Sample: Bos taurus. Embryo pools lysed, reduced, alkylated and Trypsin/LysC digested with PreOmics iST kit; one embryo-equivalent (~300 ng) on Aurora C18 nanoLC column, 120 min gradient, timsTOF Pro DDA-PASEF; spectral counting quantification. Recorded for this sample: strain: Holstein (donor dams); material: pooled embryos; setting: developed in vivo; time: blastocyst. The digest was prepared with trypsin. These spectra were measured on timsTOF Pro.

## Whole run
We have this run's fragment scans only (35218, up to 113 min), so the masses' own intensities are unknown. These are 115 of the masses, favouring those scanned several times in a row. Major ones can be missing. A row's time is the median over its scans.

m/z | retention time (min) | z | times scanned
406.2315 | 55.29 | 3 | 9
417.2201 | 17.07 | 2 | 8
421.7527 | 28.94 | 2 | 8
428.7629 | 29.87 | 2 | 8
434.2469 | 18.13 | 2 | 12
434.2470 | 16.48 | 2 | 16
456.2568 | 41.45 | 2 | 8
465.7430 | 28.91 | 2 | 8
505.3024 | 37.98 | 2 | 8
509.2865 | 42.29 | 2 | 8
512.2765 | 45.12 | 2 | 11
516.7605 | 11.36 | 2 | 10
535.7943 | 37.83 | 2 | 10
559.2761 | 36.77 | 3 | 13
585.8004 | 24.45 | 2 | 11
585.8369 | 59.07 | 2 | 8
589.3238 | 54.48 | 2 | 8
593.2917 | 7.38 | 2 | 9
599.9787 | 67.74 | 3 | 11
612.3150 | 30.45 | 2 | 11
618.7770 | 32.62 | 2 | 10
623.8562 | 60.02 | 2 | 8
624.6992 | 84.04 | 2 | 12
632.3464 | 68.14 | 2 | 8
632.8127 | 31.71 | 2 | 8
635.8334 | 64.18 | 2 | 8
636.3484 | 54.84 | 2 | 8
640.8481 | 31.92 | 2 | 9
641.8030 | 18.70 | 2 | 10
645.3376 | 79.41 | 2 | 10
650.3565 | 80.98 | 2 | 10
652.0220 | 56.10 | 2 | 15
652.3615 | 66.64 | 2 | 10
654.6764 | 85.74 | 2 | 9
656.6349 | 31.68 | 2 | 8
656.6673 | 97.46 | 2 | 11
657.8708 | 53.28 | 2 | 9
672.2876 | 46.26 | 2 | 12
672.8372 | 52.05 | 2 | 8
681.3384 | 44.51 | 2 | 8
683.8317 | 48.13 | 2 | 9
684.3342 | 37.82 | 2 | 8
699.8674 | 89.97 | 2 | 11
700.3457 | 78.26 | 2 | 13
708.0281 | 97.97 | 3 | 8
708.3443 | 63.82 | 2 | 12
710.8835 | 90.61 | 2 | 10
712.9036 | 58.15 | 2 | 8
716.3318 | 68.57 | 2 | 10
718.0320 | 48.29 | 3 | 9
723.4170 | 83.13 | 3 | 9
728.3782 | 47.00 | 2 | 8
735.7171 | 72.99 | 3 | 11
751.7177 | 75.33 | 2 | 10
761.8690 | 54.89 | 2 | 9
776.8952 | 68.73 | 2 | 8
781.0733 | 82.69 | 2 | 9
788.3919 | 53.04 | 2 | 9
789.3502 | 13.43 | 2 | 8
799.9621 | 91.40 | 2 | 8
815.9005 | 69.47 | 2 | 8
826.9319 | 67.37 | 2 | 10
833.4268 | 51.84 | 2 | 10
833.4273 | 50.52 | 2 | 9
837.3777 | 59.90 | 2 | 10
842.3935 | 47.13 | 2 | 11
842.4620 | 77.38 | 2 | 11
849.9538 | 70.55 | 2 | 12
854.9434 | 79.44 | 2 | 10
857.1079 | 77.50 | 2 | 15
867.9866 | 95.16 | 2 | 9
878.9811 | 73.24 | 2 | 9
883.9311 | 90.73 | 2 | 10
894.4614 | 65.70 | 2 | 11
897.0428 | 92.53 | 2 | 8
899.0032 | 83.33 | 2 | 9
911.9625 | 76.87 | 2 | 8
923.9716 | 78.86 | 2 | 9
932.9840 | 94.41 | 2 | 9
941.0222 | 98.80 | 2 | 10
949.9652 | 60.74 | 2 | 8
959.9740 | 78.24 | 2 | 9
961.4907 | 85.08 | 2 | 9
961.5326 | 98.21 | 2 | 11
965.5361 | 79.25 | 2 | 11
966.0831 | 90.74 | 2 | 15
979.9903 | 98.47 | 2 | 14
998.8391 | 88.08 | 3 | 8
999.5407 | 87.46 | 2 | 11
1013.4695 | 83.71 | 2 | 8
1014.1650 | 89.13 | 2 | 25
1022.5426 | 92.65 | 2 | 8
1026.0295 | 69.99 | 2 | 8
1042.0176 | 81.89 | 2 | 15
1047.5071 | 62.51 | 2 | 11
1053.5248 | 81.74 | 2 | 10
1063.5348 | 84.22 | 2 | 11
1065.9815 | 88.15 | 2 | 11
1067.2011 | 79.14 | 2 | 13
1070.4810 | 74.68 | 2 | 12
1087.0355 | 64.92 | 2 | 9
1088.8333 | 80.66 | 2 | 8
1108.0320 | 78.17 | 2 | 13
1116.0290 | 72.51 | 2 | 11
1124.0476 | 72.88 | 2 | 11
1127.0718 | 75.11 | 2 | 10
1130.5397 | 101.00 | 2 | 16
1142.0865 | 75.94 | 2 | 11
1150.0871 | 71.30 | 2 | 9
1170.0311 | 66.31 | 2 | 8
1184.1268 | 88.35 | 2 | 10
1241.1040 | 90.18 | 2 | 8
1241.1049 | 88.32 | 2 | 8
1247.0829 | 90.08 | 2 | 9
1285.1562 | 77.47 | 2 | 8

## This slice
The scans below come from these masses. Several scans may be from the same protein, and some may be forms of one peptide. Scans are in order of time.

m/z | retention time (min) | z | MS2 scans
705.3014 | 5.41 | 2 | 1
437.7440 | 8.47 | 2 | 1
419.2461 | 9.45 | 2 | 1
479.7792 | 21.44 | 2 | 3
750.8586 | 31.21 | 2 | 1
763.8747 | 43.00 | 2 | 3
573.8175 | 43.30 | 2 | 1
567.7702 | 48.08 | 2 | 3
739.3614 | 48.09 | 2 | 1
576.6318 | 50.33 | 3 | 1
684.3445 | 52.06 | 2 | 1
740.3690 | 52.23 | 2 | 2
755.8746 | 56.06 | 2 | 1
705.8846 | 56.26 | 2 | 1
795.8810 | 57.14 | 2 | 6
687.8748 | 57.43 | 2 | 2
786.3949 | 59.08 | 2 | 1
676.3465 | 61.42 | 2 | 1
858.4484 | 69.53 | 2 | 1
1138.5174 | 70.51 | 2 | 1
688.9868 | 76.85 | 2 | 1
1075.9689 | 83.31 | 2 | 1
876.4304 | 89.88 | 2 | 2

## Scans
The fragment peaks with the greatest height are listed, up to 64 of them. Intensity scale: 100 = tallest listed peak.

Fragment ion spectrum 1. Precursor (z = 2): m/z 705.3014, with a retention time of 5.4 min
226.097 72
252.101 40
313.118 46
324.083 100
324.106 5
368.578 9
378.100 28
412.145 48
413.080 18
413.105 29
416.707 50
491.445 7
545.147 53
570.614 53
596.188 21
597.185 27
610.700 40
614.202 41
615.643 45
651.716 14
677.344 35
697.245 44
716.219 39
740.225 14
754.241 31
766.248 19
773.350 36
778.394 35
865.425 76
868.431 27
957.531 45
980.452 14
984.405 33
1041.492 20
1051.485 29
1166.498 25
Fragment matches: 677.34 y6, 778.39 y7 +T, 865.43 y8 +S, 980.45 y9 +D, 1051.49 y10 +A, 1166.50 y11 +D, 412.15 b4-H2O, 614.20 b6-H2O
Possible peptides:
1) ENDADSTSQVESK	secure
From: E3 SUMO-protein ligase RanBP2 (RANBP2, A0A3Q1LLS4)

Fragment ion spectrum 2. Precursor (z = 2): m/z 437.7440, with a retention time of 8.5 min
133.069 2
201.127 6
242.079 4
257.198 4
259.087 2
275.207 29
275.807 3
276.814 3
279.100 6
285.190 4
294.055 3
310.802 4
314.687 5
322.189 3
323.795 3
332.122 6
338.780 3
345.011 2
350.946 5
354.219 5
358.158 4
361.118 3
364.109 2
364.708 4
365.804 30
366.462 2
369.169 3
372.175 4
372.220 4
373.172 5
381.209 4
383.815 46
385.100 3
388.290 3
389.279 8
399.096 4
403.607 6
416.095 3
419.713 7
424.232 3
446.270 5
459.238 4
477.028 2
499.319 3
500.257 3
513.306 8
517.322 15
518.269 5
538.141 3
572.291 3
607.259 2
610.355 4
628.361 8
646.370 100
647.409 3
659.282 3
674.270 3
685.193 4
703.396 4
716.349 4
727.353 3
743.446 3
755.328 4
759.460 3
Fragment matches: 275.21 y2 +KK, 388.29 y3 +I, 646.37 y5 +EE, 759.46 y6 +L, 358.16 b3 +DLE, 257.20 y2-H2O, 499.32 y4-H2O, 628.36 y5-H2O, 314.69 y5-H2O++, 201.13 a2, 372.18 internal LEE
Possible peptides:
1) DLEEIKK	uncertain
2) DIEELKK	outside chance
From: Transposase (Q1L836)

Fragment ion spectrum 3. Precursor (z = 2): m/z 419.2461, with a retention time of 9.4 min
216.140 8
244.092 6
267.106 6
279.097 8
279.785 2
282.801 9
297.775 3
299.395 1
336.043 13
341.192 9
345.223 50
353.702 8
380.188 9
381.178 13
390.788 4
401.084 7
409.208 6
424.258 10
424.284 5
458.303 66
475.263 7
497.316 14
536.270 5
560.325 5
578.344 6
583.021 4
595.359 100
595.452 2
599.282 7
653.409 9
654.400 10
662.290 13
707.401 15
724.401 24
Fragment matches: 345.22 y3 +AVR, 458.30 y4 +L, 595.36 y5 +H, 724.40 y6 +E, 380.19 b3 +IEH, 353.70 y6-H2O++, 475.26 b4-H2O, 267.11 internal EH
Possible peptides:
1) IEHLAVR	probable
From: E3 SUMO-protein ligase RanBP2 (RANBP2, A0A3Q1LLS4)

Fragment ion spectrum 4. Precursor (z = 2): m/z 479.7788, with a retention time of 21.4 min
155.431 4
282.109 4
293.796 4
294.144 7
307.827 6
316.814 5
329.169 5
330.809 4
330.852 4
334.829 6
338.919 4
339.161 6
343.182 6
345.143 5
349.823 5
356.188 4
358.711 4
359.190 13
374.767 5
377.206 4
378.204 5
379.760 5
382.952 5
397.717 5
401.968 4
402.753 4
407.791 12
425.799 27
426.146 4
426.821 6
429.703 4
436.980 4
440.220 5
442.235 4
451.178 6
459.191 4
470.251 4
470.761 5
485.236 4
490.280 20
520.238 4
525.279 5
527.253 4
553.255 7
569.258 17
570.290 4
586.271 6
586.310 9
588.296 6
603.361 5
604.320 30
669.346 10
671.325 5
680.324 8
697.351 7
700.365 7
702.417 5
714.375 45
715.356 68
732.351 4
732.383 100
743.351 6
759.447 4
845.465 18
Fragment matches: 377.21 y3 +ETK, 490.28 y4 +L, 604.32 y5 +N, 732.38 y6 +Q, 845.47 y7 +I, 359.19 y3-H2O, 586.31 y5-H2O, 714.38 y6-H2O, 715.36 y6-NH3, 356.19 internal IQN
Possible peptides:
1) LIQNLETK	secure
From: Transposase (Q1L836)

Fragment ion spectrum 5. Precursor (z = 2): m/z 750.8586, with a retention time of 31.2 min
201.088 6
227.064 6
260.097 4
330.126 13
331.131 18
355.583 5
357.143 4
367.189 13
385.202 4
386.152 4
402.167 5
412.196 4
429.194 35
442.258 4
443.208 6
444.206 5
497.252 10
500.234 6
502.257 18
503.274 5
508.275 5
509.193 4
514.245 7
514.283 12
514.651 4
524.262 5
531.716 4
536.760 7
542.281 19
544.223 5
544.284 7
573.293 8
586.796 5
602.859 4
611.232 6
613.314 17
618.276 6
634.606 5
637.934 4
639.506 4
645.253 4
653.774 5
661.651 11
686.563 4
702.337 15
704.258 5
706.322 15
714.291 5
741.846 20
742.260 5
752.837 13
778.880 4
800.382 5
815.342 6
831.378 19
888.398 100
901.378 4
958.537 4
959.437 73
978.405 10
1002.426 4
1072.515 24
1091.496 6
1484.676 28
Fragment matches: 502.26 y4, 573.29 y5 +A, 702.34 y6 +E, 831.38 y7 +E, 888.40 y8 +G, 959.44 y9 +A, 1072.52 y10 +L, 536.76 y10++, 201.09 b2 +AE, 330.13 b3 +E, 429.19 b4 +V, 542.28 b5 +L, 613.31 b6 +A, 524.26 b5-H2O, 514.28 a5, 741.85 precursor-H2O++
Possible peptides:
1) AEEVLAGEEAPTER	secure
From: Hepatoma-derived growth factor-related protein 2 (HDGFL2, F1MT65)

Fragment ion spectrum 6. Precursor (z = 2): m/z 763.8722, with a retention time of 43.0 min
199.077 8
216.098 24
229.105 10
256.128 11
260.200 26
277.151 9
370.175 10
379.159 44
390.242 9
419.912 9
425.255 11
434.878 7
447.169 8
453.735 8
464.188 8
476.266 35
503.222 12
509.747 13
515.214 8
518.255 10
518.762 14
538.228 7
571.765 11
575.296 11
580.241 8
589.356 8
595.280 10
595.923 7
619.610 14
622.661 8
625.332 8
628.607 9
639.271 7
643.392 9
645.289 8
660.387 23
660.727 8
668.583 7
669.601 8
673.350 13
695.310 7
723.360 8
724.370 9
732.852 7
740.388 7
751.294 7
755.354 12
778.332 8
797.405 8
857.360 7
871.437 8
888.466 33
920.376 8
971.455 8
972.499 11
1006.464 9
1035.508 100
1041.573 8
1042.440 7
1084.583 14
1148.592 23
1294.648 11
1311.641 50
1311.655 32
Fragment matches: 260.20 y2 +IK, 476.27 y4 +SE, 589.36 y5 +I, 660.39 y6 +A, 888.47 y8 +NN, 1035.51 y9 +M[+15.9949], 518.26 y9++, 1148.59 y10 +I, 1311.66 y11 +Y, 216.10 b2 +SQ, 379.16 b3 +Y, 639.27 b5 +IM[+15.9949], 871.44 y8-NH3, 509.75 y9-NH3++, 1294.65 y11-NH3, 920.38 b8-H2O, 755.35 precursor-NH3++, 277.15 internal YI, 538.23 internal YIM[+15.9949]N
Possible peptides:
1) SQYIM[+15.9949]NNAISEIK	secure
From: Transposase (Q1L836)

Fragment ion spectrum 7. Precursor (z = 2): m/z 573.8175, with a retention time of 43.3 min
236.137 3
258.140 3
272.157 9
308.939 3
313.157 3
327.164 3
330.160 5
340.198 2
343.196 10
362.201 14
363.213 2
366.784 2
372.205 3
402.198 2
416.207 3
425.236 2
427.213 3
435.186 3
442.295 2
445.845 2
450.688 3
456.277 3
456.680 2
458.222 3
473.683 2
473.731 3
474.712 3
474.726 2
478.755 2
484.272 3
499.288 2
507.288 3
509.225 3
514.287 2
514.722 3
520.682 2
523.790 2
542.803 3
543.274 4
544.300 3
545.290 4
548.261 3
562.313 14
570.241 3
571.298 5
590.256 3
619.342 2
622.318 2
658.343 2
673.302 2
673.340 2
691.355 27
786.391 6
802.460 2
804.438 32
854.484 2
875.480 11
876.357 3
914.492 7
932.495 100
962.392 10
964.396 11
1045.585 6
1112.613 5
Fragment matches: 362.20 y3 +SQK, 562.31 y5 +SL, 691.36 y6 +E, 804.44 y7 +L, 875.48 y8 +A, 932.50 y9 +G, 1045.59 y10 +L, 272.16 b3 +TLG, 343.20 b4 +A, 456.28 b5 +L, 258.14 y2-NH3, 544.30 y5-H2O, 545.29 y5-NH3, 673.34 y6-H2O, 914.49 y9-H2O, 514.29 y10-H2O++, 330.16 internal LES, 416.21 internal SLSQ
Possible peptides:
1) TLGALESLSQK	secure
From: Matrilin-4 (MATN4, A0AAA9SCN4)

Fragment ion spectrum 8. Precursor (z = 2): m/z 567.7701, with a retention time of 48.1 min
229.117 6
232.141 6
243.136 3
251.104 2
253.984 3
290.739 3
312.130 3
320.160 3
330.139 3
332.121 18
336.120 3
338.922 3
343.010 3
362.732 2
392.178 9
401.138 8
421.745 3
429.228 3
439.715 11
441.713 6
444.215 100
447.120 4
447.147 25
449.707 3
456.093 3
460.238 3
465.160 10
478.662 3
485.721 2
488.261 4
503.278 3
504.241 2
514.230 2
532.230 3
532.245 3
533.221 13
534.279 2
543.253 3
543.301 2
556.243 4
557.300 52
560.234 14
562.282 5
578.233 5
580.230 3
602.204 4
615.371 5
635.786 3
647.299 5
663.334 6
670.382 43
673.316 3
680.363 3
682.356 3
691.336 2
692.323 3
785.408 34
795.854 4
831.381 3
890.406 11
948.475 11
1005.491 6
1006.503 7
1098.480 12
Fragment matches: 232.14 y2 +GR, 444.22 y4 +PD, 557.30 y5 +L, 670.38 y6 +L, 785.41 y7 +D, 948.48 y8 +Y, 1005.49 y9 +G, 465.16 b4, 578.23 b5 +L, 691.34 b6 +L, 330.14 y3-NH3, 332.12 b3-H2O, 447.15 b4-H2O, 560.23 b5-H2O, 673.32 b6-H2O, 663.33 a6, 229.12 internal DL, 392.18 internal YDL, 1006.50 y9 isotope
Possible peptides:
1) EGYDLLPDGR	secure
From: Matrilin-4 (MATN4, A0AAA9SCN4)

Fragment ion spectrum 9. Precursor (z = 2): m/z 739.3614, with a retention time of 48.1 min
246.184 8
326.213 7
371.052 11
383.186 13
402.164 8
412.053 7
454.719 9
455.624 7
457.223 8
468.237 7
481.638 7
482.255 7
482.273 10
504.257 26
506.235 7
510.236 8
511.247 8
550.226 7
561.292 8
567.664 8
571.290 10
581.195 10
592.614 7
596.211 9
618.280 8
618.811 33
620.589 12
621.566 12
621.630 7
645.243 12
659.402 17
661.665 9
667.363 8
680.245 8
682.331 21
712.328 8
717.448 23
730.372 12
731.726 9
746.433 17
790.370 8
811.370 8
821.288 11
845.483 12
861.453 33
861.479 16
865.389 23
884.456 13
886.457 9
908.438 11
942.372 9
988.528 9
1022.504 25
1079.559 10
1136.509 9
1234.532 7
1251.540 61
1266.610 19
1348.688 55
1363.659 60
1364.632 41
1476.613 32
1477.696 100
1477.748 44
Fragment matches: 246.18 y2 +VK, 659.40 y6, 746.43 y7 +S, 861.48 y8 +D, 511.25 y9++ +C[+57.0215], 1136.51 y10 +D, 1251.54 y11 +D, 1364.63 y12 +L, 457.22 b4, 1234.53 y11-NH3, 1477.70 precursor
Possible peptides:
1) ILDDC[+57.0215]DSNLSVVK	secure
From: E3 SUMO-protein ligase RanBP2 (RANBP2, A0A3Q1LLS4)

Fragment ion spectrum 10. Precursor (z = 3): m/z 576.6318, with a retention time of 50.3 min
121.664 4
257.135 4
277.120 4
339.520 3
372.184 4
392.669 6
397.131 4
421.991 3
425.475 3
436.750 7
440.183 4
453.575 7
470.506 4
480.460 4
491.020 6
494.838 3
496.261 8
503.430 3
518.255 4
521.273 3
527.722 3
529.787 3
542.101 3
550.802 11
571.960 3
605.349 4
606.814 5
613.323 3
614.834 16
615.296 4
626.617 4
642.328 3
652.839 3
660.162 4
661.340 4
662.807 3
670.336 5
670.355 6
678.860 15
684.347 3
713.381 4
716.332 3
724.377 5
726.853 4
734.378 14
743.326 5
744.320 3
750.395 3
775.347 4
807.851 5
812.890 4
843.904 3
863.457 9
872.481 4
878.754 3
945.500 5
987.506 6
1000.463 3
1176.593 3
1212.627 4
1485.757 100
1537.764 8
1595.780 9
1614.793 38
Fragment matches: 872.48 y7, 436.75 y7++, 987.51 y8 +D, 550.80 y9++ +L, 614.83 y10++ +Q, 678.86 y11++ +Q, 1485.76 y12 +E, 1614.79 y13 +E, 372.18 b3 +LEE, 670.36 y11-NH3++, 734.38 y12-H2O++
Possible peptides:
1) LEEQQLDLEGELRR	secure
From: MICAL like 2 (MICALL2, F6REL8)

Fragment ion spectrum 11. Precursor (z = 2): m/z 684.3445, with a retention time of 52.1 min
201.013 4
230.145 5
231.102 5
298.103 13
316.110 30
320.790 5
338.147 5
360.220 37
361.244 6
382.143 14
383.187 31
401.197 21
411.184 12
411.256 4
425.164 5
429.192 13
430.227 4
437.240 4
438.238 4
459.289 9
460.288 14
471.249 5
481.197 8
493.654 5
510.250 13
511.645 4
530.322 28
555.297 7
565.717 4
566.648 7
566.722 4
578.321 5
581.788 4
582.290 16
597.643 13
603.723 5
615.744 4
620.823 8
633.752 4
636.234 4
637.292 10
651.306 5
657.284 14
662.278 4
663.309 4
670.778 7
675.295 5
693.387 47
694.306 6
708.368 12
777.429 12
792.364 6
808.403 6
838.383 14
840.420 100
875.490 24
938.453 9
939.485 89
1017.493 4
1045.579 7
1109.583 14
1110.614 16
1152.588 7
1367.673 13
Fragment matches: 360.22 y4, 459.29 y5 +V, 530.32 y6 +A, 693.39 y7 +Y, 840.42 y8 +M[+15.9949], 939.49 y9 +V, 1109.58 y11 +GI, 555.30 y11++, 316.11 b3 +EEG, 429.19 b4 +I, 675.30 b6 +VM[+15.9949], 875.49 y9-CH4SO, 298.10 b3-H2O, 411.18 b4-H2O, 510.25 b5-H2O, 657.28 b6-H2O, 401.20 a4, 1367.67 precursor
Possible peptides:
1) EEGIVM[+15.9949]YAVGVGK	secure
From: Matrilin-4 (MATN4, A0AAA9SCN4)

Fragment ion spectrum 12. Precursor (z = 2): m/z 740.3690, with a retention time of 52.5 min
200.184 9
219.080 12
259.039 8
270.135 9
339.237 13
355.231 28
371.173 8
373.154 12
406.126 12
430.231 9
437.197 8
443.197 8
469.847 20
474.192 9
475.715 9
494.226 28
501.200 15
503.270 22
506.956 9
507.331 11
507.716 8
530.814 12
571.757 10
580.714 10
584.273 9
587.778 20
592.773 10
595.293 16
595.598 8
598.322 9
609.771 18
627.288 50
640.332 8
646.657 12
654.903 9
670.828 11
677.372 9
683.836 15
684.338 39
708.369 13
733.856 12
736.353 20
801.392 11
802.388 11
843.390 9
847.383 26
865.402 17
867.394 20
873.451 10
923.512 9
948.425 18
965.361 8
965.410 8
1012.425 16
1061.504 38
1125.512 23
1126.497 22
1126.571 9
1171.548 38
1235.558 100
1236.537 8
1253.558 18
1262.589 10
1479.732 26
Fragment matches: 494.23 y4, 736.35 y6 +EI, 865.40 y7 +E, 1012.43 y8 +M[+15.9949], 1125.51 y9 +L, 1253.56 y10 +Q, 627.29 y10++, 683.84 y11++ +I, 355.23 b3 +LIQ, 873.45 b7, 430.23 y4-CH4SO, 801.39 y7-CH4SO, 847.38 y7-H2O, 948.43 y8-CH4SO, 1235.56 y10-H2O, 1236.54 y10-NH3, 595.29 y10-CH4SO++, 598.32 b5-NH3, 708.37 precursor-CH4SO++, 1479.73 precursor, 406.13 internal M[+15.9949]EE, 802.39 y7-CH4SO isotope
Possible peptides:
1) LIQLM[+15.9949]EEIM[+15.9949]AEK	secure
From: RNA helicase (DDX17, A0A3Q1LQN7)

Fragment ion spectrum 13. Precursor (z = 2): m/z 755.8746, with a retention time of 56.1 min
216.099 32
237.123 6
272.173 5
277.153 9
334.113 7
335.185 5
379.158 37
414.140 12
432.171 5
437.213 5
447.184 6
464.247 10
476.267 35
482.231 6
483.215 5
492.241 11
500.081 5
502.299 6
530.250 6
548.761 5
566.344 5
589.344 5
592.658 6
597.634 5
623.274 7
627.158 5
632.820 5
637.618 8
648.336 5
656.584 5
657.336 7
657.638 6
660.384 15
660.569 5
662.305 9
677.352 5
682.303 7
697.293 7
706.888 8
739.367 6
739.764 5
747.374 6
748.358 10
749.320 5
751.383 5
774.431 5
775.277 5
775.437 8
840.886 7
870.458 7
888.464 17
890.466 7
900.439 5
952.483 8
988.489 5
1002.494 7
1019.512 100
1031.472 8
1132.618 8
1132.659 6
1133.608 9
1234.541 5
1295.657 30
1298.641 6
Compared with scan 6, the neutral mass is about 16.00 Da lighter. The peaks in common include scan 6's b2, b3, y4, y5, y6 and y8. Shifted by that mass: that scan's b5 to 623.27, y9 to 1019.51, y10 to 1132.62, y11 to 1295.66.
Fragment matches: 476.27 y4, 589.34 y5 +I, 660.38 y6 +A, 774.43 y7 +N, 888.46 y8 +N, 1019.51 y9 +M, 1132.62 y10 +I, 1295.66 y11 +Y, 648.34 y11++, 216.10 b2 +SQ, 379.16 b3 +Y, 492.24 b4 +I, 623.27 b5 +M, 870.46 y8-H2O, 1002.49 y9-NH3, 1234.54 b11-NH3, 464.25 a4, 747.37 precursor-NH3++, 277.15 internal YI
Possible peptides:
1) SQYIMNNAISEIK	secure
From: Transposase (Q1L836)

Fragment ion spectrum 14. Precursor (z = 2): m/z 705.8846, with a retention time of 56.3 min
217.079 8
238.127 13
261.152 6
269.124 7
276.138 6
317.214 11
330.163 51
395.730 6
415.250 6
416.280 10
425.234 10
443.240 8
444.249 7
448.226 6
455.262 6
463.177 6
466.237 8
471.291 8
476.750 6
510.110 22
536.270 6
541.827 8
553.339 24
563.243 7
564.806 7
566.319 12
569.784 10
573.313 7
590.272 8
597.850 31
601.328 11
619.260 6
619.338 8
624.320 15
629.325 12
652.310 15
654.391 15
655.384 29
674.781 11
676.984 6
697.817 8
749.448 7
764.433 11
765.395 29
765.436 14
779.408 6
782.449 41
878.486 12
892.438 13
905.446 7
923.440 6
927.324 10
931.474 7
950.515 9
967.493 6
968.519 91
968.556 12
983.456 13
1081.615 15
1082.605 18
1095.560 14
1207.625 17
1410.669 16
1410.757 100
Fragment matches: 317.21 y3 +LGK, 416.28 y4 +V, 553.34 y5 +H, 654.39 y6 +T, 782.45 y7 +Q, 968.52 y8 +W, 1081.62 y9 +L, 597.85 y10++ +L, 217.08 b2 +SE, 330.16 b3 +L, 443.24 b4 +L, 629.33 b5 +W, 1207.63 b10, 764.43 y7-H2O, 765.44 y7-NH3, 950.52 y8-H2O, 425.23 b4-H2O, 624.32 b11-NH3++, 415.25 a4, 601.33 a5, 1410.76 precursor, 466.24 internal QTHV
Possible peptides:
1) SELLWQTHVLGK	secure
From: Zinc finger protein 830 (ZNF830, A3KN01)

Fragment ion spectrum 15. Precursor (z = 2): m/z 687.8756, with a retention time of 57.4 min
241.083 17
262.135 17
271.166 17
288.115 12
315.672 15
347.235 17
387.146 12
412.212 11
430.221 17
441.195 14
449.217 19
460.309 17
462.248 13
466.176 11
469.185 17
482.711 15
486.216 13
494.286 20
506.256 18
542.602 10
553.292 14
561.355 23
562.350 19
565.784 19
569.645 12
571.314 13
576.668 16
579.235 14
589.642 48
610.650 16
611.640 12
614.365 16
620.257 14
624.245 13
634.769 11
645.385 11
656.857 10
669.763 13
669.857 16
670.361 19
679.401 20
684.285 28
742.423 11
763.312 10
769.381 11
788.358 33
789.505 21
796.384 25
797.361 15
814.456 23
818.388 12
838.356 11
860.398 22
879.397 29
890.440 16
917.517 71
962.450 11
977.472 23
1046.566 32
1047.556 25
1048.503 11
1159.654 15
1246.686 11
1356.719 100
Fragment matches: 347.24 y3 +LSK, 460.31 y4 +I, 561.36 y5 +T, 917.52 y8 +ENI, 1046.57 y9 +E, 1159.65 y10 +L, 1246.69 y11 +S, 571.31 y10-H2O++, 441.20 b4-NH3, 684.29 b6-NH3, 796.38 b7-H2O, 797.36 b7-NH3, 486.22 internal LEEN
Possible peptides:
1) QSLEENITILSK	secure
From: Hyaluronan mediated motility receptor (HMMR, F1N331)

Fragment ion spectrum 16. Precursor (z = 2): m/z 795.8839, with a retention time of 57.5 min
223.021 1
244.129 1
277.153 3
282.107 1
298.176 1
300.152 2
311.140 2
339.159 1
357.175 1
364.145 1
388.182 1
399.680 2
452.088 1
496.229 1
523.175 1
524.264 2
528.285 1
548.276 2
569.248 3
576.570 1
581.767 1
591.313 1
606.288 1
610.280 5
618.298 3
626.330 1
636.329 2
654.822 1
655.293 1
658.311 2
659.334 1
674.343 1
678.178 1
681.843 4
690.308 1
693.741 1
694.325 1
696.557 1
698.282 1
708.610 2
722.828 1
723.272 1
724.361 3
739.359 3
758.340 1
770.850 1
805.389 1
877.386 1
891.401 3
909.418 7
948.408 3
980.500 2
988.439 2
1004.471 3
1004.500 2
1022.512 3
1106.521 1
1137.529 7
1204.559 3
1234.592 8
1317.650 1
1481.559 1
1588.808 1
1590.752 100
Fragment matches: 610.28 y5, 909.42 y8 +GEI, 1022.51 y9 +L, 1137.53 y10 +D, 1234.59 y11 +P, 681.84 y12++ +K, 357.18 b3 +[+42.0106]-ADK, 569.25 b5 +PD, 739.36 b7 +LG, 722.83 b13++, 244.13 y2-H2O, 1004.50 y9-H2O, 339.16 b3-H2O, 1590.75 precursor, 300.15 internal LGE
Possible peptides:
1) [+42.0106]-ADKPDLGEINSFDK	secure
From: Thymosin beta-10 (TMSB10, P21752)

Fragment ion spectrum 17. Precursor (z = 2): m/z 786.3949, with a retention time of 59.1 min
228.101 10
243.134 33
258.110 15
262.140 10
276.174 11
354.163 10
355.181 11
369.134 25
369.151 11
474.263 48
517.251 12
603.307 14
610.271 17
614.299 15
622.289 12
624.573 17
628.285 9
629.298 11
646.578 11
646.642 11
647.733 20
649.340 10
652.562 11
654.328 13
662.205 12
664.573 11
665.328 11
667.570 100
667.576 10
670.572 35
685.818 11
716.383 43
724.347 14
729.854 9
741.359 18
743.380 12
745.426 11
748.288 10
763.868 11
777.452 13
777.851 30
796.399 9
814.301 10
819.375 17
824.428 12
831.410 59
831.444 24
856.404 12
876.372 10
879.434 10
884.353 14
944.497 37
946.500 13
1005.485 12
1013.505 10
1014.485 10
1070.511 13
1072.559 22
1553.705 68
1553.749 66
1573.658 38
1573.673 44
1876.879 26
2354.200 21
Fragment matches: 474.26 y4, 603.31 y5 +E, 716.38 y6 +L, 831.41 y7 +D, 944.50 y8 +L, 1072.56 y9 +Q, 665.33 y11++ +EQ, 729.85 y12++ +E, 243.13 b2 +LE, 628.29 b5 +EQQ, 741.36 b6 +L, 856.40 b7 +D, 354.16 b3-H2O, 610.27 b5-H2O, 724.35 b6-NH3
Possible peptides:
1) LEEQQLDLEGELR	secure
From: MICAL like 2 (MICALL2, F6REL8)

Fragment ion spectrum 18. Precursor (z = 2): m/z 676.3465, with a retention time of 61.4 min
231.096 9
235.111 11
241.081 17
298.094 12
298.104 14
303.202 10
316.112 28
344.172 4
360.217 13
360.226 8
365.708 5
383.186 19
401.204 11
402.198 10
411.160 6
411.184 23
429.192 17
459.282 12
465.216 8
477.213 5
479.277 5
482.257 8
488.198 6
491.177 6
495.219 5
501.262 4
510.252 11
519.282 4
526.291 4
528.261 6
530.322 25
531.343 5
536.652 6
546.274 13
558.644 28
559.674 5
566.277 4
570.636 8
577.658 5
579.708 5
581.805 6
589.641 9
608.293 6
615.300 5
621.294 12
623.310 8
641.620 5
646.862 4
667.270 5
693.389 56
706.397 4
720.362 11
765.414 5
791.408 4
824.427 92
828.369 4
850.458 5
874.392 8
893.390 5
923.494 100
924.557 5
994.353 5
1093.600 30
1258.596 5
Compared with scan 11, this peptide measures about 16.00 Da lighter. Shared peaks include that scan's b3, b4, y4, y5, y6 and y7. Moved by the same mass: that scan's y8 to 824.43, y9 to 923.49, y11 to 1093.60.
Fragment matches: 303.20 y3 +VGK, 360.23 y4 +G, 459.28 y5 +V, 530.32 y6 +A, 693.39 y7 +Y, 824.43 y8 +M, 923.49 y9 +V, 1093.60 y11 +GI, 316.11 b3 +EEG, 429.19 b4 +I, 528.26 b5 +V, 893.39 b8 +MYA, 241.08 b2-H2O, 298.10 b3-H2O, 411.18 b4-H2O, 510.25 b5-H2O, 231.10 a2, 465.22 internal VMYA
Possible peptides:
1) EEGIVMYAVGVGK	secure
From: Matrilin-4 (MATN4, A0AAA9SCN4)

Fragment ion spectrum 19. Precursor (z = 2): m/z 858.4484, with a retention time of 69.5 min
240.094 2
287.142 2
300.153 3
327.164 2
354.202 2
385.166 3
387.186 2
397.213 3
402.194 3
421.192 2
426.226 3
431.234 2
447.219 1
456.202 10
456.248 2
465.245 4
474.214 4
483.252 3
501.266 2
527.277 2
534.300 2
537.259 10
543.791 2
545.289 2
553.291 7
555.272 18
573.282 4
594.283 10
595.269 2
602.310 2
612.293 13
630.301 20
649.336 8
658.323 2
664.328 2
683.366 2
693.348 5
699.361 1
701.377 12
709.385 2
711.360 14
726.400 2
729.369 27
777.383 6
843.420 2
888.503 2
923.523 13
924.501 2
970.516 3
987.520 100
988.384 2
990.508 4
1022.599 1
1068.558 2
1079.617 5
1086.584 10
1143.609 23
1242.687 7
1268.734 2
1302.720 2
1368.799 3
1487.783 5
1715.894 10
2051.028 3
Fragment matches: 534.30 y4, 649.34 y5 +D, 777.38 y6 +Q, 987.52 y8 +PL, 1086.58 y9 +V, 543.79 y9++, 1143.61 y10 +G, 1242.69 y11 +V, 1487.78 y14 +ASS, 300.15 b3 +EVA, 387.19 b4 +S, 474.21 b5 +S, 573.28 b6 +V, 630.30 b7 +G, 729.37 b8 +V, 923.52 y8-CH4SO, 1068.56 y9-H2O, 1079.62 y10-CH4SO, 456.20 b5-H2O, 555.27 b6-H2O, 612.29 b7-H2O, 711.36 b8-H2O, 545.29 a6, 602.31 a7, 701.38 a8, 1715.89 precursor
Possible peptides:
1) EVASSVGVPLQDLM[+15.9949]VR	secure
From: Aspartyl aminopeptidase (DNPEP, Q2HJH1)

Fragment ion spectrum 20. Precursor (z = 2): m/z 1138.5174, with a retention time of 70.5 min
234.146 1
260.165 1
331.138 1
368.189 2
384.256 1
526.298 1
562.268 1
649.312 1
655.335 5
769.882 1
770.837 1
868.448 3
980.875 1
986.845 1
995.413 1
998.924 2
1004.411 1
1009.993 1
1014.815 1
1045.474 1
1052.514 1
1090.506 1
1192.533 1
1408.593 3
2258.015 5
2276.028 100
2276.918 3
Fragment matches: 562.27 y5, 649.31 y6 +S, 1192.53 y11, 1408.59 y13 +SE, 526.30 b6, 655.34 b7 +E, 868.45 b9 +NV, 2276.03 precursor
Possible peptides:
1) GGQAVLENVSEDGEELSGC[+57.0215]LGR	probable
From: N-acylglucosamine 2-epimerase (RENBP, Q2KIS1)

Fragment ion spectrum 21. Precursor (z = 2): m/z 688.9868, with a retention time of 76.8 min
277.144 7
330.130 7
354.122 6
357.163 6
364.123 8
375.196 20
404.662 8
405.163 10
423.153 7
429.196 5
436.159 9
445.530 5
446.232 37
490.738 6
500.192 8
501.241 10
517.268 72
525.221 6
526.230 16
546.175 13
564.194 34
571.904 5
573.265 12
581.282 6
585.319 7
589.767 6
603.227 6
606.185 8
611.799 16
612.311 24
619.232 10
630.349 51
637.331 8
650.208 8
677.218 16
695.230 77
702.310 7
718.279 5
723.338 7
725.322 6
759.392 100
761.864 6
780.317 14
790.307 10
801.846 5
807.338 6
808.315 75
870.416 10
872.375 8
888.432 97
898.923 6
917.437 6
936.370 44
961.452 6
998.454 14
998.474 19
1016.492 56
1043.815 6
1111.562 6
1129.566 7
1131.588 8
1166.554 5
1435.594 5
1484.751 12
Fragment matches: -
Possible peptides: not identified

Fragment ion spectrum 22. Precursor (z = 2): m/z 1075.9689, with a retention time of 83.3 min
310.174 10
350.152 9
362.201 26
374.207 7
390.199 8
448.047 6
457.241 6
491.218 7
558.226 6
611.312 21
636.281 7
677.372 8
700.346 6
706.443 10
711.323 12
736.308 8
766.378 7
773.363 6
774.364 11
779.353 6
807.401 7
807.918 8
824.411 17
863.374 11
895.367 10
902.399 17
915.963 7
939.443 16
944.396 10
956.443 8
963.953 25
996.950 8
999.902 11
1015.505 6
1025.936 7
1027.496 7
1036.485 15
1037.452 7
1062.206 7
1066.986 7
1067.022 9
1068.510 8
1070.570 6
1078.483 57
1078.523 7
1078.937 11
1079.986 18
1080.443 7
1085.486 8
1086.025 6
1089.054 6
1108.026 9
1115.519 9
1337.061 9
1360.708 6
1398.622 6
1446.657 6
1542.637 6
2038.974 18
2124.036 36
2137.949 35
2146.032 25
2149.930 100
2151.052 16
Fragment matches: 310.17 y2 +YK, 457.24 y3 +F, 611.31 y5 +PG, 902.40 y8 +GM[+15.9949]S, 895.37 y15++, 362.20 b3 +TFI, 711.32 b6 +FSD, 824.41 b7 +L, 939.44 b8 +D, 863.37 y15-CH4SO++
Possible peptides:
1) TFIFSDLDYM[+15.9949]GM[+15.9949]SPGFYK	probable
From: Tryptophan--tRNA ligase, cytoplasmic (WARS1, P17248)

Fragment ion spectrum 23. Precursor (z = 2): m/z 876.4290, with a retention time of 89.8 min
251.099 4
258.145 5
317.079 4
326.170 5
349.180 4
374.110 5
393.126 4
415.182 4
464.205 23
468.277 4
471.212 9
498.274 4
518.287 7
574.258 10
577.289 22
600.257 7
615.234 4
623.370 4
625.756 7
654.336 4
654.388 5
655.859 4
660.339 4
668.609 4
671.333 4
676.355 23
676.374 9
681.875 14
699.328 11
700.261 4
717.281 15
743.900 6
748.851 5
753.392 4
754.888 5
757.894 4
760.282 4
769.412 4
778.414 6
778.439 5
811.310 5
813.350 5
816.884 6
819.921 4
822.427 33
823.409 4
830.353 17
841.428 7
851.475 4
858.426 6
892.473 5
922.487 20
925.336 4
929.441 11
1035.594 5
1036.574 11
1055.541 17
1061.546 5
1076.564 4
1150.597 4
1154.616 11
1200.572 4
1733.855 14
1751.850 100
Fragment matches: 349.18 y3 +SSR, 464.21 y4 +D, 577.29 y5 +I, 676.36 y6 +V, 922.49 y8 +VF, 518.29 y9++ +L, 1150.60 y10 +D, 717.28 b7, 830.35 b8 +L, 929.44 b9 +V, 743.90 y14-H2O++, 374.11 b4-H2O, 1751.85 precursor, 326.17 internal PLD
Possible peptides:
1) C[+57.0215]SSGPLDLVFVIDSSR	secure
From: Matrilin-4 (MATN4, A0AAA9SCN4)

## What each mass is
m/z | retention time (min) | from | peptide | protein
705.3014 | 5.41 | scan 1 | ENDADSTSQVESK | RANBP2
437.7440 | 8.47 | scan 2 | DLEEIKK (I or L uncertain) | Transposase (Q1L836)
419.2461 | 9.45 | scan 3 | IEHLAVR | RANBP2
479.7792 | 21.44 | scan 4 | LIQNLETK | Transposase (Q1L836)
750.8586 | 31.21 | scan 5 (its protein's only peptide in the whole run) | AEEVLAGEEAPTER | HDGFL2 (rests on one peptide)
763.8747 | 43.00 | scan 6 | SQYIM[+15.9949]NNAISEIK | Transposase (Q1L836)
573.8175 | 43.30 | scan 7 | TLGALESLSQK | MATN4
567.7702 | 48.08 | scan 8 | EGYDLLPDGR | MATN4
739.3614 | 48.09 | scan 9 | ILDDC[+57.0215]DSNLSVVK | RANBP2
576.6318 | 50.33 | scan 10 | LEEQQLDLEGELRR | MICALL2
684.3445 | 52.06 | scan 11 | EEGIVM[+15.9949]YAVGVGK | MATN4
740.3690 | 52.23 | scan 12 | LIQLM[+15.9949]EEIM[+15.9949]AEK | DDX17
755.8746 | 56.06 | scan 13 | SQYIMNNAISEIK | Transposase (Q1L836)
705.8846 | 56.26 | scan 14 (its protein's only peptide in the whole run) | SELLWQTHVLGK | ZNF830 (rests on one peptide)
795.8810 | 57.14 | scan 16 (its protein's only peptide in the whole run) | [+42.0106]-ADKPDLGEINSFDK | TMSB10 (rests on one peptide)
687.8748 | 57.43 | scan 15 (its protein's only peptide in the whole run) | QSLEENITILSK | HMMR (rests on one peptide)
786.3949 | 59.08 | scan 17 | LEEQQLDLEGELR | MICALL2
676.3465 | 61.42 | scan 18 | EEGIVMYAVGVGK | MATN4
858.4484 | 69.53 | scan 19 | EVASSVGVPLQDLM[+15.9949]VR | DNPEP
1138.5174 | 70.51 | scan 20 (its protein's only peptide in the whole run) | GGQAVLENVSEDGEELSGC[+57.0215]LGR | RENBP (rests on one peptide)
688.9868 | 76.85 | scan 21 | not assigned | -
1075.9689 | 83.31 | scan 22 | TFIFSDLDYM[+15.9949]GM[+15.9949]SPGFYK | WARS1
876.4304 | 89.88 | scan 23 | C[+57.0215]SSGPLDLVFVIDSSR | MATN4

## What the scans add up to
- Scans 1, 3 and 9: 3 peptides of E3 SUMO-protein ligase RanBP2 (RANBP2, A0A3Q1LLS4). These scans cover residues 803-815, 2313-2319 and 2722-2734 of its 3117 residues.
- Scans 2, 4, 6 and 13: 3 peptides of Transposase (Q1L836). These scans cover residues 41-48 and 70-89 of its 308 residues.
- Scans 7, 8, 11, 18 and 23: 4 peptides of Matrilin-4 (MATN4, A0AAA9SCN4). These scans cover residues 28-43, 325-334, 515-527 and 593-603 of its 622 residues.
- Scans 10 and 17: 2 peptides of MICAL like 2 (MICALL2, F6REL8). These scans cover residues 790-803 of its 893 residues.